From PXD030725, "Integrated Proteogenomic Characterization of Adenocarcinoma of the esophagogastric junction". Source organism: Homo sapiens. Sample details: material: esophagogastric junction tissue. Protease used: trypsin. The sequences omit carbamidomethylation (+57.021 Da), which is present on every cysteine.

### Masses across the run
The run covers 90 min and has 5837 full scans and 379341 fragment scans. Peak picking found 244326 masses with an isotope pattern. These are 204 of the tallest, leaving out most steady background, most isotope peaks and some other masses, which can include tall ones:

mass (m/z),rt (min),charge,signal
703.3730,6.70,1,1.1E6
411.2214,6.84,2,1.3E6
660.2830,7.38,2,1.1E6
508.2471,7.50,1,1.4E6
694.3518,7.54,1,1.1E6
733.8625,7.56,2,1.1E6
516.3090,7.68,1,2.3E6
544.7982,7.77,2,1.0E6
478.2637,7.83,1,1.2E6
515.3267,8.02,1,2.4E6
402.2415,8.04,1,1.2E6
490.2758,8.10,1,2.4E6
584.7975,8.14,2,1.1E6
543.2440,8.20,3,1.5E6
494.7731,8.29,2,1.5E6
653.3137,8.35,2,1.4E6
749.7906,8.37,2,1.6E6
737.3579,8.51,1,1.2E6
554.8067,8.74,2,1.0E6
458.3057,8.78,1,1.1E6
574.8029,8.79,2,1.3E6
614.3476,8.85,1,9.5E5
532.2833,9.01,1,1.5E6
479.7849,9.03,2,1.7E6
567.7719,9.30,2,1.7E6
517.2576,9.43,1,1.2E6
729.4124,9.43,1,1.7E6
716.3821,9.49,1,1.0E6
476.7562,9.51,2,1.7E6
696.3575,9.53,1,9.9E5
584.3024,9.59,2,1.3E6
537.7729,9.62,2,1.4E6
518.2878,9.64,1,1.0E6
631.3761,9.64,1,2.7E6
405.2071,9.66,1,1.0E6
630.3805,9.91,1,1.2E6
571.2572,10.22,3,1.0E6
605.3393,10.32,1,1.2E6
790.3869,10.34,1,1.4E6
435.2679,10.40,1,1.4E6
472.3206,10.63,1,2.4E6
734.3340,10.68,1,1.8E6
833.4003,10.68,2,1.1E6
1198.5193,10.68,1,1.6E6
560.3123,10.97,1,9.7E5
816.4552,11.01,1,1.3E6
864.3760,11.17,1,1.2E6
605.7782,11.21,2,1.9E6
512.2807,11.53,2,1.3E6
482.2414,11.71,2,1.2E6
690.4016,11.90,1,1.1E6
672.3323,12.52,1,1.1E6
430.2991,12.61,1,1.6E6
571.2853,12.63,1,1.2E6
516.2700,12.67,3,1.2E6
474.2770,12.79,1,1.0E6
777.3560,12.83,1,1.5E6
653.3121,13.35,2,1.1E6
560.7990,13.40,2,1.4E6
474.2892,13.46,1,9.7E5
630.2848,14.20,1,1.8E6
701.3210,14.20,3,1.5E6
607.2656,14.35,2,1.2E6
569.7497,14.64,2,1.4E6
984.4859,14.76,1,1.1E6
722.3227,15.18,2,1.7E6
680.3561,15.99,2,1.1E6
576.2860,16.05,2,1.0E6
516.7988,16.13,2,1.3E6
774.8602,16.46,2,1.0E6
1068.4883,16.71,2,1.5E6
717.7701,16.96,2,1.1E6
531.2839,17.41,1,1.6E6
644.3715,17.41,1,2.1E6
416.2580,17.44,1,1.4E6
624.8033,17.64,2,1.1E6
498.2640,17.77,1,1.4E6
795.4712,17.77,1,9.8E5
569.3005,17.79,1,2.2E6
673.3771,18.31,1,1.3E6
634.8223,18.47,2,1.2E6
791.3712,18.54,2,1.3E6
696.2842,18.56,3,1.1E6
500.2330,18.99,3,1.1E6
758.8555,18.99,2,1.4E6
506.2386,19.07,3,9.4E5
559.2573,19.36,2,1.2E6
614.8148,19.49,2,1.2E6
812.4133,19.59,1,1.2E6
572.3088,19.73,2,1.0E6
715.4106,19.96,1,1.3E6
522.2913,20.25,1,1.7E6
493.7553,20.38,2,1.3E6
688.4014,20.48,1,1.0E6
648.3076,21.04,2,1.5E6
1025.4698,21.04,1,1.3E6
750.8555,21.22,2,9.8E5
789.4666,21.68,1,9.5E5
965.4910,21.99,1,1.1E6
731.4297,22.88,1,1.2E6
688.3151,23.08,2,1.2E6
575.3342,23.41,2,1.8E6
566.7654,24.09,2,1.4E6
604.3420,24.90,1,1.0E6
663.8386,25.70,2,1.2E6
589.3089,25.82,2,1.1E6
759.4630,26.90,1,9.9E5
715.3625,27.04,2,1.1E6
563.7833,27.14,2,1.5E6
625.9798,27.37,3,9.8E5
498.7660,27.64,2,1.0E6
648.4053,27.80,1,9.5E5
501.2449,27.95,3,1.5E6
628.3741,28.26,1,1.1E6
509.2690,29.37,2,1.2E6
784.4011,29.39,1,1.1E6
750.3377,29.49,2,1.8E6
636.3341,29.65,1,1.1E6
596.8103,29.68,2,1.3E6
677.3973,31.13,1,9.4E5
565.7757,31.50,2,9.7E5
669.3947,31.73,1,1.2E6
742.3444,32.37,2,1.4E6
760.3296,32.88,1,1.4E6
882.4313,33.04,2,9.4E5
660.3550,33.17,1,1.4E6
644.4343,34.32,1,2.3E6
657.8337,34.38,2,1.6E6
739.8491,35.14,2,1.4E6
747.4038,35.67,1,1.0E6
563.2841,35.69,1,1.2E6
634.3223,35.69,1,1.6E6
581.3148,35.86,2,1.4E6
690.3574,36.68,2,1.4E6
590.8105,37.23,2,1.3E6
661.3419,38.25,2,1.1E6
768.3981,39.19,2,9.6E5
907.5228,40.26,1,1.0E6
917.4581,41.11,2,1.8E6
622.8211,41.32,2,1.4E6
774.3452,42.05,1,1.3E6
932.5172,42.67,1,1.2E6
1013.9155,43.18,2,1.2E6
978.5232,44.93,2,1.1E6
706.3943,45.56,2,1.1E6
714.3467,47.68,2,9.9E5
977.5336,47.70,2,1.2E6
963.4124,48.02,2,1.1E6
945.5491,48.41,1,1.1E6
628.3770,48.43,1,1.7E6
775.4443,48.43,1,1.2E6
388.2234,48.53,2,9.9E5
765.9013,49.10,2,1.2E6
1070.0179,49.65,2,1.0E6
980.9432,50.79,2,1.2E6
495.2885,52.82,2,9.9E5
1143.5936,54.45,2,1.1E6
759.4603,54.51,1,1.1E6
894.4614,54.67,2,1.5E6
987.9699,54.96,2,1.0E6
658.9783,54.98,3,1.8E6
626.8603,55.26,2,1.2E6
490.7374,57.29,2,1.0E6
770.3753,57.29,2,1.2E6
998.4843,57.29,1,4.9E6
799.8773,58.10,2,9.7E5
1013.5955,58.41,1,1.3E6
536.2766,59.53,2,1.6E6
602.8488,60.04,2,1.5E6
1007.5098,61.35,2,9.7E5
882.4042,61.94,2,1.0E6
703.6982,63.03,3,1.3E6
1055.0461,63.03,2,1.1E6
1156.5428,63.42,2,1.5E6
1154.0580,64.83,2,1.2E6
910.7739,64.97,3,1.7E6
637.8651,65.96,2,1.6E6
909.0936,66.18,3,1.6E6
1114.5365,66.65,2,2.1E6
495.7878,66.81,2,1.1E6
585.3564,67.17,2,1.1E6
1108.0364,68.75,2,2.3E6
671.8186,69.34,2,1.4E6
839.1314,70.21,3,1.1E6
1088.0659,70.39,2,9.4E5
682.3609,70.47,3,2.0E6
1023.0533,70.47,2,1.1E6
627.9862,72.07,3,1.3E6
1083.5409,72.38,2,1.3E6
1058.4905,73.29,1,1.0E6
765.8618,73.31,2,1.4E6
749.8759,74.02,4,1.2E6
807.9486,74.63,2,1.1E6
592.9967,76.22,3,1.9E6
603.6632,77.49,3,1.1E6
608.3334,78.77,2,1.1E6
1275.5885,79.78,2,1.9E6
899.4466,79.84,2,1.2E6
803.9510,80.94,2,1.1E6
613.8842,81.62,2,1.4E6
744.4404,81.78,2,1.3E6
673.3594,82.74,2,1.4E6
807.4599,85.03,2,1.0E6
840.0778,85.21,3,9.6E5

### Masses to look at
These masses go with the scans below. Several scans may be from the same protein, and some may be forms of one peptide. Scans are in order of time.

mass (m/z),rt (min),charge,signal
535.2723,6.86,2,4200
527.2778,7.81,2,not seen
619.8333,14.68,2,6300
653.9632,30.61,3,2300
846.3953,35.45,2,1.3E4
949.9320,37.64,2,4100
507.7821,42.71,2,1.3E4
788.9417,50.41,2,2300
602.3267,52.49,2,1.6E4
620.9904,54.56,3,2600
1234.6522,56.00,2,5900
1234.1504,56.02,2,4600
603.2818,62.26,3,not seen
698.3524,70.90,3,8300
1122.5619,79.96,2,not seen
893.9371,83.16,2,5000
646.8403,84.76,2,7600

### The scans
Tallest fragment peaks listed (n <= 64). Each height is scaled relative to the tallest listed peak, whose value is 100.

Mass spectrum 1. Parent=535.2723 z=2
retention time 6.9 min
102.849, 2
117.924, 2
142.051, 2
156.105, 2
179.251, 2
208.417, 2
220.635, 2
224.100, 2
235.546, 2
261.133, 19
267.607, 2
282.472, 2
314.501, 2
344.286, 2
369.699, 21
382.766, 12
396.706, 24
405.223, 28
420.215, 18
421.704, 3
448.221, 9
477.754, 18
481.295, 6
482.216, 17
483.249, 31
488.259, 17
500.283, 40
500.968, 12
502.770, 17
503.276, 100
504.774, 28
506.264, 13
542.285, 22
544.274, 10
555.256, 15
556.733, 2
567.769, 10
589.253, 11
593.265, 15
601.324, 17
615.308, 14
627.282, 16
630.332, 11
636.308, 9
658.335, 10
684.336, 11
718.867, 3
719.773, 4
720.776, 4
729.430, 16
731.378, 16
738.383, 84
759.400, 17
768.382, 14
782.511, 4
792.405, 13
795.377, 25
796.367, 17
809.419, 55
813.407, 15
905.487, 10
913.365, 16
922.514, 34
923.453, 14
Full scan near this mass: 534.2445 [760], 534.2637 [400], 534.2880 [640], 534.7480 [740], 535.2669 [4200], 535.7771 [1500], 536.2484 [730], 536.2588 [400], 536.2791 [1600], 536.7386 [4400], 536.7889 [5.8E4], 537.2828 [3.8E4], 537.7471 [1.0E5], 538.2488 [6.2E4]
Best hit: M(+15.99)LAHTPQQK
Confidence in the match: high
Fragment ions: 500.283: y4; 601.324: y5; 738.383: y6; 369.699: y6^2; 809.419: y7; 405.223: y7^2; 922.514: y8; 795.377: b7; 923.453: b8; 483.249: y4-NH3; 792.405: y7-NH3; 396.706: y7-NH3^2; 905.487: y8-NH3; 731.378: b7-CH4SO; 503.276: parent-CH4SO^2

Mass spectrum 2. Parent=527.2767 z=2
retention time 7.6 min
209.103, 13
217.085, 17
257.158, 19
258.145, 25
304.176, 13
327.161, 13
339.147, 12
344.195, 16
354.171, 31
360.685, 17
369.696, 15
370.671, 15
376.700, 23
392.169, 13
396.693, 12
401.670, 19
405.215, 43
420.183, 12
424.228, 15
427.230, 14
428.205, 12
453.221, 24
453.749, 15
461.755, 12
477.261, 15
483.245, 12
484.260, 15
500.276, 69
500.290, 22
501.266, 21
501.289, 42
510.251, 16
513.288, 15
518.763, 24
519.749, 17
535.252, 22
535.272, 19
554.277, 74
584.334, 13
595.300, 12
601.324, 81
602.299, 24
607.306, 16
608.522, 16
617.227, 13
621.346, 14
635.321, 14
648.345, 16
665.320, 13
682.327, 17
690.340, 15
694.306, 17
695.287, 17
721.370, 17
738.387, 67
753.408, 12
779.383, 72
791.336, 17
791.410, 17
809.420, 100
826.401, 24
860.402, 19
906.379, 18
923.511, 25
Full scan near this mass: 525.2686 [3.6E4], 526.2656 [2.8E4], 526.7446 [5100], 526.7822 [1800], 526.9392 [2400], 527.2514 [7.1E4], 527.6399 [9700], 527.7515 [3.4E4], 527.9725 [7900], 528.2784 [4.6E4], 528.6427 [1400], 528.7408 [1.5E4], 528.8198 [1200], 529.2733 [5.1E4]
Relative to scan 1, this peptide measures about 15.99 Da lighter. Shared peaks include scan 1's y4, y5, y6, y6^2, y7 and y7^2. Moved by the same mass: that scan's b7 to 779.383.
Best hit: MLAHTPQQK
Confidence in the match: high
Fragment ions: 500.276: y4; 601.324: y5; 738.387: y6; 369.696: y6^2; 809.420: y7; 405.215: y7^2; 461.755: y8^2; 453.221: b4; 554.277: b5; 779.383: b7; 257.158: y2-H2O; 258.145: y2-NH3; 483.245: y4-NH3; 721.370: y6-NH3; 360.685: y6-H2O^2; 791.410: y7-H2O; 396.693: y7-NH3^2; 518.763: parent-NH3^2; 209.103: internal AH

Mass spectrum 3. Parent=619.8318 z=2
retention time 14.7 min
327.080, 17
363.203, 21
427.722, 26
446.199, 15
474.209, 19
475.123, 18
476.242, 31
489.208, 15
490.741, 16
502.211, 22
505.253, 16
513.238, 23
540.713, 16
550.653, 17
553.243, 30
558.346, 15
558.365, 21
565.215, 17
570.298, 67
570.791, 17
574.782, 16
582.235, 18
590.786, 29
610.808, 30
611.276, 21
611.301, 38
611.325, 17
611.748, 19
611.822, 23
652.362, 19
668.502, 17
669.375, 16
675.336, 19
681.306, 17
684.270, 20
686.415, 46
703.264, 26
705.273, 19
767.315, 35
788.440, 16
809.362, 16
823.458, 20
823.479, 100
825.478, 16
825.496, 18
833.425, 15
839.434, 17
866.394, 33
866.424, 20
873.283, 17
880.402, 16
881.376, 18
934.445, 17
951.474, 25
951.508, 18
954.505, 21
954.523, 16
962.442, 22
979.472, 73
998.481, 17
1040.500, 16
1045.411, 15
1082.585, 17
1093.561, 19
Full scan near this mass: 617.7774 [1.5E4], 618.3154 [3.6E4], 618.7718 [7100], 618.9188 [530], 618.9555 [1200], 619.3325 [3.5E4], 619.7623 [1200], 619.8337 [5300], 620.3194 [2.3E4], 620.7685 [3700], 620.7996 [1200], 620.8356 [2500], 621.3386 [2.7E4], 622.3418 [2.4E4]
Best hit: VGQMHQQGILK
Confidence in the match: high
Fragment ions: 558.365: y5; 686.415: y6; 823.479: y7; 954.523: y8; 1082.585: y9; 570.298: y10^2; 681.306: b6; 809.362: b7; 866.394: b8; 979.472: b9; 962.442: b9-NH3; 951.474: a9; 611.325: parent-NH3^2; 611.822: parent-NH3^2+i

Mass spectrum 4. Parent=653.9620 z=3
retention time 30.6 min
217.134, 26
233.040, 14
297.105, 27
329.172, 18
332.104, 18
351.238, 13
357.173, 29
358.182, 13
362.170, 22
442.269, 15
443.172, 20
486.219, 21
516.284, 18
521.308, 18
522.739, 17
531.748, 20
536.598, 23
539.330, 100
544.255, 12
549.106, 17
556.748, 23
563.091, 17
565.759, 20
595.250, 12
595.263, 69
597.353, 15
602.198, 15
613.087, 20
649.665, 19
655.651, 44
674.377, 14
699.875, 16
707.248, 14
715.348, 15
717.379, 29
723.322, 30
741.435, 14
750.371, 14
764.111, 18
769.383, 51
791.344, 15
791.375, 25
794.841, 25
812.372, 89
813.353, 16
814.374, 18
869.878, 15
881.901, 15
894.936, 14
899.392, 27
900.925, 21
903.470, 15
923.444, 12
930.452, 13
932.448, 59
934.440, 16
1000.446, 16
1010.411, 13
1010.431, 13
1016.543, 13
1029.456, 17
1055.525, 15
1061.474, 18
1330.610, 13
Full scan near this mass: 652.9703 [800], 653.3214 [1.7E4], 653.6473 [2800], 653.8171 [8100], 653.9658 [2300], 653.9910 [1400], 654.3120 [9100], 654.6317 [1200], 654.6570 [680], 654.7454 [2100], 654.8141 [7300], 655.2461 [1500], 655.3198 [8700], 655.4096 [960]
Best hit: MHSGISQASEYDDPPGLR
Confidence in the match: fairly high
Fragment ions: 539.330: y5; 769.383: y7; 932.448: y8; 812.372: b8; 899.392: b9; 522.739: y9-NH3^2; 565.759: y10-H2O^2; 595.263: b6-H2O; 723.322: b7-H2O; 362.170: b7-H2O^2; 1010.431: b10-H2O

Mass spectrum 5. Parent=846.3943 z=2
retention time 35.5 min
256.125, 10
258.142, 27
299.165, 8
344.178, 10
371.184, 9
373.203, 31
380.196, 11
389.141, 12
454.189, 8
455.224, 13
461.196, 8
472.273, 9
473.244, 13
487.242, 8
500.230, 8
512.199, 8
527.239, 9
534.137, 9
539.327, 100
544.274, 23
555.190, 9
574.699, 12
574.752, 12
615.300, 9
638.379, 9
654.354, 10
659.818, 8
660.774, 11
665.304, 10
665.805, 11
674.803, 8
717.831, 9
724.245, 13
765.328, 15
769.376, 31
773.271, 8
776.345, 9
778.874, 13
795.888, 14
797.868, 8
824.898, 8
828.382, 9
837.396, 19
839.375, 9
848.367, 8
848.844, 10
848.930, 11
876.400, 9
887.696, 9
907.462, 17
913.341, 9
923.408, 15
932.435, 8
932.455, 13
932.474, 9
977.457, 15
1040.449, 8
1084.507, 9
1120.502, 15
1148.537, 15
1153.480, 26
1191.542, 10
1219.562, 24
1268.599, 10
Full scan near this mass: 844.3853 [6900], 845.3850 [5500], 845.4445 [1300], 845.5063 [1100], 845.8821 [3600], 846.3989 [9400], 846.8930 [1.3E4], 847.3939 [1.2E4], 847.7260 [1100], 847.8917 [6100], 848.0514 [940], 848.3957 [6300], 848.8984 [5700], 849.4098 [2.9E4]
Compared with scan 4, this peptide measures about 268.09 Da lighter. The peaks in common include scan 4's y5, y7 and y8. Moved by the same mass: that scan's b8 to 544.274 (b6 here).
Best hit: SGISQASEYDDPPGLR
Confidence in the match: fairly high
Fragment ions: 539.327: y5; 654.354: y6; 769.376: y7; 932.455: y8; 1148.537: y10; 1219.562: y11; 717.831: y13^2; 258.142: b3; 473.244: b5; 544.274: b6; 923.408: b9; 1153.480: b11; 665.304: y12-H2O^2; 665.805: y12-NH3^2; 455.224: b5-H2O; 527.239: b6-NH3; 837.396: parent-H2O^2

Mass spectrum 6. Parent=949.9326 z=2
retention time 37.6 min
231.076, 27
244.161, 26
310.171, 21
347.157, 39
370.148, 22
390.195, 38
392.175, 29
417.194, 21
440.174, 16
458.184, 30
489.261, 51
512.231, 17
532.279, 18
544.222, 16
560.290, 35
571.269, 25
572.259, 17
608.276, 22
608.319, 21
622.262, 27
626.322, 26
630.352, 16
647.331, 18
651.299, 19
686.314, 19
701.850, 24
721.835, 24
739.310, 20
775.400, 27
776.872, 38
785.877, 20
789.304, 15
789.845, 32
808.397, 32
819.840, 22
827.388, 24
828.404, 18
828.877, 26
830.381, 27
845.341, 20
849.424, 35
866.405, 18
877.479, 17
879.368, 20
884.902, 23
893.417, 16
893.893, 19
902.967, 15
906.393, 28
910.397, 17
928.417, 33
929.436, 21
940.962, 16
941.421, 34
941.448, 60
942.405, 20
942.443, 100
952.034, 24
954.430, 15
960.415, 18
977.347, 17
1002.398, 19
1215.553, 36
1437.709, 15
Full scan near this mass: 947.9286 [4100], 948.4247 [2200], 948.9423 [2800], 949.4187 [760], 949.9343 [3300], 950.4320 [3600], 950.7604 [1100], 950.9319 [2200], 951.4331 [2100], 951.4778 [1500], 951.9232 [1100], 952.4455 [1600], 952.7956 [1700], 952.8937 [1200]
Best hit: (+42.01)-AESQLNCLDEAHVNEK
Confidence in the match: high
Fragment ions: 390.195: y3; 489.261: y4; 626.322: y5; 941.421: y8; 828.877: y14^2; 893.417: y15^2; 458.184: b4; 571.269: b5; 845.341: b7; 608.319: y5-H2O; 808.397: y7-H2O; 884.902: y15-NH3^2; 440.174: b4-H2O

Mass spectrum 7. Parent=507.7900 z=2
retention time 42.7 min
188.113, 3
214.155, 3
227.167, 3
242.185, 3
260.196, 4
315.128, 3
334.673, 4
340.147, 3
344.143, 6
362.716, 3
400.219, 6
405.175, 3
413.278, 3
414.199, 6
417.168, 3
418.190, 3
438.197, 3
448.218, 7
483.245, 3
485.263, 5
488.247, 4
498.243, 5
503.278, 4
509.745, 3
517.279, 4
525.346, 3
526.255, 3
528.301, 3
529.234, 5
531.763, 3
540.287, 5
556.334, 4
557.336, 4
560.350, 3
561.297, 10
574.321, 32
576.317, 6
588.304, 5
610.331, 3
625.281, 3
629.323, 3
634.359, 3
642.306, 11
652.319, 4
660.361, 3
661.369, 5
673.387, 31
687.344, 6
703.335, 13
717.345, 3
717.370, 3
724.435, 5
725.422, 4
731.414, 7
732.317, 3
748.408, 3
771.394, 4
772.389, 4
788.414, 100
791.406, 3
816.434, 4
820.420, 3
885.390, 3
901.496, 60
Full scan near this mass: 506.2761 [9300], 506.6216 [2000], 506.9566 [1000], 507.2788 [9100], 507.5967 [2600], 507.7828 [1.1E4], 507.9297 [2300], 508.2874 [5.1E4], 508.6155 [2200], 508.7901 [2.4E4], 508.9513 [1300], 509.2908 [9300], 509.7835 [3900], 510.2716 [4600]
Best hit: ILDVAQDLK
Confidence in the match: fairly high
Fragment ions: 260.196: y2; 503.278: y4; 574.321: y5; 673.387: y6; 788.414: y7; 901.496: y8; 242.185: y2-H2O; 771.394: y7-NH3; 315.128: internal AQD; 414.199: internal DVAQ

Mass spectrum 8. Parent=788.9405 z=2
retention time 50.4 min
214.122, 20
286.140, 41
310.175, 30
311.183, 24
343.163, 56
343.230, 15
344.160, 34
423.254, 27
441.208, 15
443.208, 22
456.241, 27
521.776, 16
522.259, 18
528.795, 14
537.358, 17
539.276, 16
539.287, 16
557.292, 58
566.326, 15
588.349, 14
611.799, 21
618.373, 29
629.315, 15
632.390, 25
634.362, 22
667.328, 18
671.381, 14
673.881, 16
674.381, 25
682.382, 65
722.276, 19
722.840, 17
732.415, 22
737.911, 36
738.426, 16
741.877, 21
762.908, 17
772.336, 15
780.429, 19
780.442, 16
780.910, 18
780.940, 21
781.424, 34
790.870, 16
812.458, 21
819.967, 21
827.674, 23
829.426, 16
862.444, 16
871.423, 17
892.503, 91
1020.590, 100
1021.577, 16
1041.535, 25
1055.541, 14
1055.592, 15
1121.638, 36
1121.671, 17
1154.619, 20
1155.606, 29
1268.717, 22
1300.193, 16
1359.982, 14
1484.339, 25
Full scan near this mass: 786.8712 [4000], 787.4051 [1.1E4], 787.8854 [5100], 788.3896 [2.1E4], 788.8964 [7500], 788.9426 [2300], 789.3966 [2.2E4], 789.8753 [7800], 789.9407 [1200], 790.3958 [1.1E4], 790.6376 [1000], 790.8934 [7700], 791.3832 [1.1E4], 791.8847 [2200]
Best hit: NVELTKPMQILYK
Confidence in the match: high
Fragment ions: 310.175: y2; 423.254: y3; 892.503: y7; 1020.590: y8; 1121.638: y9; 682.382: y11^2; 214.122: b2; 343.163: b3; 456.241: b4; 557.292: b5; 1041.535: b9; 1154.619: b10; 634.362: b11^2; 673.881: y11-NH3^2; 539.287: b5-H2O; 780.429: parent-NH3^2; 674.381: y11-NH3^2+i

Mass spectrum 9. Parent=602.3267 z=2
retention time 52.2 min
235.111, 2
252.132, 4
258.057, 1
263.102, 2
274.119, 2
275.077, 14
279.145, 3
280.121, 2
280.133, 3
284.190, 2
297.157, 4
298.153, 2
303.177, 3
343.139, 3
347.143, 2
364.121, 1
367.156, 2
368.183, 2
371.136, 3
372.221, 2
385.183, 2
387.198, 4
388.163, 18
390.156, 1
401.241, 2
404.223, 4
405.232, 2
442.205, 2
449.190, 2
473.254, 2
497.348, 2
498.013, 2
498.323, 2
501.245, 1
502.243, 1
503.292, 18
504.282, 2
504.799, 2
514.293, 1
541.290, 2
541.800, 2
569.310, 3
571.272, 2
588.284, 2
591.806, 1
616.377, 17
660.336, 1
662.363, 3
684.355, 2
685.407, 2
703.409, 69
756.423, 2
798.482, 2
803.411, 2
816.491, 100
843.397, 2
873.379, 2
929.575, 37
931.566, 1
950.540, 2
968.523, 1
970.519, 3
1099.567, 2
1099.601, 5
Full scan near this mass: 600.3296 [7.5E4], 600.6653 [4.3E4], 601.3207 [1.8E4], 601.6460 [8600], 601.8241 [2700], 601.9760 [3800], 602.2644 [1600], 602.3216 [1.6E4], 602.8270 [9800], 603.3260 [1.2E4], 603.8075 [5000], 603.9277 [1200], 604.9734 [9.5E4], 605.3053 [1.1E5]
Best hit: NCIISLVTQR
Confidence in the match: high
Fragment ions: 303.177: y2; 404.223: y3; 503.292: y4; 616.377: y5; 703.409: y6; 816.491: y7; 929.575: y8; 275.077: b2; 388.163: b3; 501.245: b4; 588.284: b5; 387.198: y3-NH3; 798.482: y7-H2O; 258.057: b2-NH3; 371.136: b3-NH3; 473.254: a4; 274.119: internal CI; 401.241: internal SLVT

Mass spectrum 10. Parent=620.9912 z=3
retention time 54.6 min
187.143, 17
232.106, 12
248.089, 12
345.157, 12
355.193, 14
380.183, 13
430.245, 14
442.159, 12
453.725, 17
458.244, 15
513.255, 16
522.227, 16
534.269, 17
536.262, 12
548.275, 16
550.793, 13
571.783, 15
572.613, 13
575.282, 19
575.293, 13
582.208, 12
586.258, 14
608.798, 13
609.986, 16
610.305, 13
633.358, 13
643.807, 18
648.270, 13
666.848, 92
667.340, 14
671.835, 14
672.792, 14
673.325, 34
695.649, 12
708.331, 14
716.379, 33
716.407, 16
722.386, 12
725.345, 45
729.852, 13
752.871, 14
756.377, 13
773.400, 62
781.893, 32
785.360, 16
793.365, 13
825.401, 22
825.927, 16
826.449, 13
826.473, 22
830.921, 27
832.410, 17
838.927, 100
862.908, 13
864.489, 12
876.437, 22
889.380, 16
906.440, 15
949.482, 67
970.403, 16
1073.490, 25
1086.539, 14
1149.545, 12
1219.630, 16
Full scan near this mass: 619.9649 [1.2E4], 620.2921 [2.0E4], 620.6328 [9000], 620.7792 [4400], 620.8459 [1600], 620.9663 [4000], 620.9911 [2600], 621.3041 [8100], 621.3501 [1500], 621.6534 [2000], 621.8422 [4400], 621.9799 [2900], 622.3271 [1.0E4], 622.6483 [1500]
Best hit: AIMNVLAELHQEHDLK
Confidence in the match: fairly high
Fragment ions: 906.440: y7; 453.725: y7^2; 610.305: y10^2; 666.848: y11^2; 716.379: y12^2; 773.400: y13^2; 838.927: y14^2; 825.401: b8-NH3; 345.157: internal MNV; 458.244: internal IMNV

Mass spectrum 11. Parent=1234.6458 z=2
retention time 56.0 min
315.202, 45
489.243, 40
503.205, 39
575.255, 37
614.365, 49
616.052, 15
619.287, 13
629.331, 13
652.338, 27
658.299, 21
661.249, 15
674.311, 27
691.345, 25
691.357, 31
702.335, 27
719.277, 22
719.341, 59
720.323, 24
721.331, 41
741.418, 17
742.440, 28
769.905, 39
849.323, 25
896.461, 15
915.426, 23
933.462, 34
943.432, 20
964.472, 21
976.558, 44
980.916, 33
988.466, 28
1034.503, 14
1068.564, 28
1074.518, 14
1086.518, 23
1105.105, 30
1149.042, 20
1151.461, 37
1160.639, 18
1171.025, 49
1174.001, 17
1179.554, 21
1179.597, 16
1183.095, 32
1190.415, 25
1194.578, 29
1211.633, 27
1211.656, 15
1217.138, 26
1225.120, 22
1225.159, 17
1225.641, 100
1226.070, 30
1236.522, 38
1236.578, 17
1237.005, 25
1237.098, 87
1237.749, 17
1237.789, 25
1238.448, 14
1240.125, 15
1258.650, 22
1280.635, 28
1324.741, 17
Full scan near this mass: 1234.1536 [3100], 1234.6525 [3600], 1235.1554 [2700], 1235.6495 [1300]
Best hit: no reliable match

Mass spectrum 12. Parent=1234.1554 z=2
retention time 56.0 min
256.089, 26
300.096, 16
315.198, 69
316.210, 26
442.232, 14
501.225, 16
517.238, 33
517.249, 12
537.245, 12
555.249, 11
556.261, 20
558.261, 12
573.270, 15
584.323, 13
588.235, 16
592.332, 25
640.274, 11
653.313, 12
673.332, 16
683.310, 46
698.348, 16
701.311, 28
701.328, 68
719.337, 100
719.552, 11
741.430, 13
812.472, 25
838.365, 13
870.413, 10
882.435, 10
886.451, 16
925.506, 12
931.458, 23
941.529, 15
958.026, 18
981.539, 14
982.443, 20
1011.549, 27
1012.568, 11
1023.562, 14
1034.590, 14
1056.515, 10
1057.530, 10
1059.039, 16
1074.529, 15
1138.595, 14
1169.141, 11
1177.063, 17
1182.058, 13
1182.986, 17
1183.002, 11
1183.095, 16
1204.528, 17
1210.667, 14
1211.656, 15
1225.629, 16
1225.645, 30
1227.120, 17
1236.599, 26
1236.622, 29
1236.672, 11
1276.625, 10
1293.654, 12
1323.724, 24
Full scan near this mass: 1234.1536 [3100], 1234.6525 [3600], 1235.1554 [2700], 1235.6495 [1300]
Best hit: MQGSITTPGSIALAQAQAQAQVPAK
Confidence in the match: fairly high
Fragment ions: 315.198: y3; 741.430: y7; 812.472: y8; 1011.549: y10; 1210.667: y12; 1323.724: y13; 925.506: y19^2; 517.249: b5; 719.337: b7; 1023.562: y21-H2O^2; 300.096: b3-NH3; 701.328: b7-H2O; 1056.515: b11-NH3; 1225.645: parent-NH3^2

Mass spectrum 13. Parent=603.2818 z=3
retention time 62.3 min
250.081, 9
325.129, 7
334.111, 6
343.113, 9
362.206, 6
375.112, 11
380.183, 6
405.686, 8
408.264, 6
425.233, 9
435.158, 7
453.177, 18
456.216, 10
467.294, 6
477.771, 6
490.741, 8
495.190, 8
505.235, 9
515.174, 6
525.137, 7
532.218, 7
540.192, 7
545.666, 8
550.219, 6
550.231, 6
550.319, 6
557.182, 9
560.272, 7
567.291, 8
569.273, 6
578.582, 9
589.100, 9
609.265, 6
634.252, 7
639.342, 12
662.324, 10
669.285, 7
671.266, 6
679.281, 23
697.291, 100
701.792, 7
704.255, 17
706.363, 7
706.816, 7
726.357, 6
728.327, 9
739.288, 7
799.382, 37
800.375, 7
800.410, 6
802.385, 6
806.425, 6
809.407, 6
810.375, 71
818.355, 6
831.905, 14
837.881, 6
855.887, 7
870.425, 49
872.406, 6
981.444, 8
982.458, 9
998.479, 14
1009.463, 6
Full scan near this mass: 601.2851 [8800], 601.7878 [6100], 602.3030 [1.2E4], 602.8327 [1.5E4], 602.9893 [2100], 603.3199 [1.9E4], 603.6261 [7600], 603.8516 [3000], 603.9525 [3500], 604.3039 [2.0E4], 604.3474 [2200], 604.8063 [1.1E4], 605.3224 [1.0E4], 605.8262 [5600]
Best hit: EHGEPFIQACMTFLK
Confidence in the match: high
Fragment ions: 639.342: y5; 799.382: y6; 870.425: y7; 998.479: y8; 560.272: y14^3; 453.177: b4; 550.231: b5; 697.291: b6; 810.375: b7; 405.686: b7^2; 1009.463: b9; 505.235: b9^2; 981.444: y8-NH3; 490.741: y8-H2O^2; 435.158: b4-H2O; 532.218: b5-H2O; 679.281: b6-H2O; 362.206: internal TFL; 540.192: internal CMTF

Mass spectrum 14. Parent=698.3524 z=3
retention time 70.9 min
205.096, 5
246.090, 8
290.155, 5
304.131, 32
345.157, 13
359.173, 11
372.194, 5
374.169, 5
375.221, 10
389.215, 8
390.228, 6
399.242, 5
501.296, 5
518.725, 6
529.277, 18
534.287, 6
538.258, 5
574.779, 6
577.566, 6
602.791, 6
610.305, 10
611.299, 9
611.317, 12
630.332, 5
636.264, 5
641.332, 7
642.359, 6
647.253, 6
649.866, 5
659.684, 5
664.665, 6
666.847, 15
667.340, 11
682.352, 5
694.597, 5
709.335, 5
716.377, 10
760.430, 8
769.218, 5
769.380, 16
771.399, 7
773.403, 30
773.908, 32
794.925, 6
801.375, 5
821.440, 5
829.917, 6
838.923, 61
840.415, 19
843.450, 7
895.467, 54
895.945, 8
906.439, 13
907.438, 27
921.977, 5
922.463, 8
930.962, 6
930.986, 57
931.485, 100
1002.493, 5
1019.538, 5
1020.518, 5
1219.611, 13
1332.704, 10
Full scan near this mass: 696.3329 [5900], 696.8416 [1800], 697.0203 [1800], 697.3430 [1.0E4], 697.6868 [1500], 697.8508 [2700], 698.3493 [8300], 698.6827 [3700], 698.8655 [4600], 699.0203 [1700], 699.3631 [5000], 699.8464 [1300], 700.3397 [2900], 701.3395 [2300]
Relative to scan 10, this peptide measures about 232.08 Da heavier. Shared peaks include scan 10's y7, y10^2, y11^2, y12^2, y13^2 and y14^2.
Best hit: TMAIMNVLAELHQEHDLK
Confidence in the match: high
Fragment ions: 375.221: y3; 641.332: y5; 769.380: y6; 906.439: y7; 1019.538: y8; 574.779: y9^2; 1219.611: y10; 610.305: y10^2; 1332.704: y11; 666.847: y11^2; 716.377: y12^2; 773.403: y13^2; 838.923: y14^2; 895.467: y15^2; 930.986: y16^2; 304.131: b3; 1002.493: y8-NH3; 829.917: y14-H2O^2; 921.977: y16-H2O^2; 922.463: y16-NH3^2; 246.090: internal MN; 345.157: internal MNV; 359.173: internal IMN; 773.908: y13^2+i; 931.485: y16^2+i

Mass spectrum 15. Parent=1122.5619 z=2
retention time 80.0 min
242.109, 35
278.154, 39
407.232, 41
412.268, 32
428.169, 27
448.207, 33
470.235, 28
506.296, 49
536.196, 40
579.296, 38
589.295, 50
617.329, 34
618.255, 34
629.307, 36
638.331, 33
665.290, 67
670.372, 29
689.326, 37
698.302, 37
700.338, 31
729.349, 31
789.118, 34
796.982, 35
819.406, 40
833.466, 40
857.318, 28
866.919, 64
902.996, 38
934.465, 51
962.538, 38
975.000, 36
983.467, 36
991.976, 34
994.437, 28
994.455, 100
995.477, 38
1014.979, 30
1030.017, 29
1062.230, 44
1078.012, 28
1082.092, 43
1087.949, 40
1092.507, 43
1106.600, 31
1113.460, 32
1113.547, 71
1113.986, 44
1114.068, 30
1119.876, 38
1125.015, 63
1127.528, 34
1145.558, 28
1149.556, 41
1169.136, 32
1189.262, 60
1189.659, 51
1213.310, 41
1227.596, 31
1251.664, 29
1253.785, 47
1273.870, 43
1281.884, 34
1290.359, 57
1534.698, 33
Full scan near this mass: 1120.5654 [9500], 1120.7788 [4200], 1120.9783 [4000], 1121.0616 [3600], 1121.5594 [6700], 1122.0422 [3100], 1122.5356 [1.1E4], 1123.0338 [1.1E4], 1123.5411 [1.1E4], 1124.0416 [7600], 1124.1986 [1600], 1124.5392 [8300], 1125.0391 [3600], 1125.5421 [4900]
Best hit: ETVKEEFMPWVSQYLVMK
Confidence in the match: low
Competing matches: SNIKYGGSRLSITGTEQFER via the M+1 peak [very low]
Fragment ions, assuming the first: 278.154: y2; 994.455: b8; 934.465: b15^2; 617.329: y10-NH3^2; 1113.547: parent-H2O^2

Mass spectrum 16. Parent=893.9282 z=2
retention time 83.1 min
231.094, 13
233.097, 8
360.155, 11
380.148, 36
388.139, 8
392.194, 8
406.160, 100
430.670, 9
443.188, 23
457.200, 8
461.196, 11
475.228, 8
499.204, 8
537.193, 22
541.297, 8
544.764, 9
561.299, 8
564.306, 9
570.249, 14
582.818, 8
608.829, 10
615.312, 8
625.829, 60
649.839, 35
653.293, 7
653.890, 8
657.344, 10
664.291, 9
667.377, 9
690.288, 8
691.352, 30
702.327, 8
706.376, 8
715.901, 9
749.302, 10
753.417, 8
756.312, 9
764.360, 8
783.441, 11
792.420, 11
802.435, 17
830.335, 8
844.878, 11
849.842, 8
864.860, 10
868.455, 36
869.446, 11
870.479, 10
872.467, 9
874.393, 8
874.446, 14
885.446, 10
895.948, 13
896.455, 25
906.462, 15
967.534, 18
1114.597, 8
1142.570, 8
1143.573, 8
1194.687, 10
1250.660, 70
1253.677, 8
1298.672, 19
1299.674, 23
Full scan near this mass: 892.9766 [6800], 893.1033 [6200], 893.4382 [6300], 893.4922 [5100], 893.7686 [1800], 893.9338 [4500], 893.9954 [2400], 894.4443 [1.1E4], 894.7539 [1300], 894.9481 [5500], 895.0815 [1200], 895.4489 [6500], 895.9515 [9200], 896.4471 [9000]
Best hit: EEFMPWVSQYLVMK
Confidence in the match: fairly high
Fragment ions: 868.455: y7; 967.534: y8; 1250.660: y10; 625.829: y10^2; 691.352: y11^2; 406.160: b3; 537.193: b4; 231.094: a2

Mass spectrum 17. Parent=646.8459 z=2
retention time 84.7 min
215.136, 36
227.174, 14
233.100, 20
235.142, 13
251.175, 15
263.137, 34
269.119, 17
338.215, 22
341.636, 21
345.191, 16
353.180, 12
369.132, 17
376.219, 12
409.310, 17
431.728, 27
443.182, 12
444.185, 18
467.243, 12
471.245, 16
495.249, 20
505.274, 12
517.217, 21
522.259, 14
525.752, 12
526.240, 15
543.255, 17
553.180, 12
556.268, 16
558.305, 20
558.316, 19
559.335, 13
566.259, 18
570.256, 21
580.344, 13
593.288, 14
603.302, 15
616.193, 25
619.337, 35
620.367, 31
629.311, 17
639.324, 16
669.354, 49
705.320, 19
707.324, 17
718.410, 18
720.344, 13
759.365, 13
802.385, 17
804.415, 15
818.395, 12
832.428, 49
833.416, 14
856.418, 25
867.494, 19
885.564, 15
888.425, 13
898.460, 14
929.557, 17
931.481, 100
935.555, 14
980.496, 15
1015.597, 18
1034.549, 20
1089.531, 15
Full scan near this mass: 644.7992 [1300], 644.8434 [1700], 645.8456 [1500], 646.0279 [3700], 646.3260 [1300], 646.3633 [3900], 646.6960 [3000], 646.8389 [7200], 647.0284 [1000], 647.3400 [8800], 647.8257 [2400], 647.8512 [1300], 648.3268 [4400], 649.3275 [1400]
Best hit: GQQELLYVVPF
Confidence in the match: high
Fragment ions: 263.137: y2; 443.182: b4; 556.268: b5; 669.354: b6; 931.481: b8; 376.219: internal LYV

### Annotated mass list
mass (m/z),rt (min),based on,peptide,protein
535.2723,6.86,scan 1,M(+15.99)LAHTPQQK,CNOT1
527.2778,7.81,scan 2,MLAHTPQQK,CNOT1
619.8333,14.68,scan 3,VGQMHQQGILK,CNOT1
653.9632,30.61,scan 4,MHSGISQASEYDDPPGLR,CNOT1
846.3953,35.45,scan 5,SGISQASEYDDPPGLR,CNOT1
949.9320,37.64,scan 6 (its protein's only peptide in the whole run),(+42.01)-AESQLNCLDEAHVNEK,FAM83F (rests on one peptide)
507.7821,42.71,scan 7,ILDVAQDLK,CNOT1
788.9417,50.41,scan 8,NVELTKPMQILYK,CNOT1
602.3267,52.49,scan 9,NCIISLVTQR,EXOSC2
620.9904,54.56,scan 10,AIMNVLAELHQEHDLK,CNOT1
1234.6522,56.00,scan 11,not assigned,-
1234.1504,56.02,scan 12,MQGSITTPGSIALAQAQAQAQVPAK,CNOT1
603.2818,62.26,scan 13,EHGEPFIQACMTFLK,CNOT1
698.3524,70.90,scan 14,TMAIMNVLAELHQEHDLK,CNOT1
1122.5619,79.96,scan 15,ETVKEEFMPWVSQYLVMK (uncertain),"CNOT1, if the peptide is right"
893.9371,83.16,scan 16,EEFMPWVSQYLVMK,CNOT1
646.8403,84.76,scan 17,GQQELLYVVPF,CNOT1

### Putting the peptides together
- Scans 1, 2, 3, 4, 5, 7, 8, 10, 12, 13, 14, 16 and 17: 12 peptides of CCR4-NOT transcription complex subunit 1 (CNOT1, A5YKK6). These scans cover residues 560-568, 607-621, 1005-1029, 1124-1137, 1228-1238, 1259-1276, 1832-1849, 1880-1890, 2051-2059 and 2081-2093 of its 2376 residues. Scan 15 may belong here too.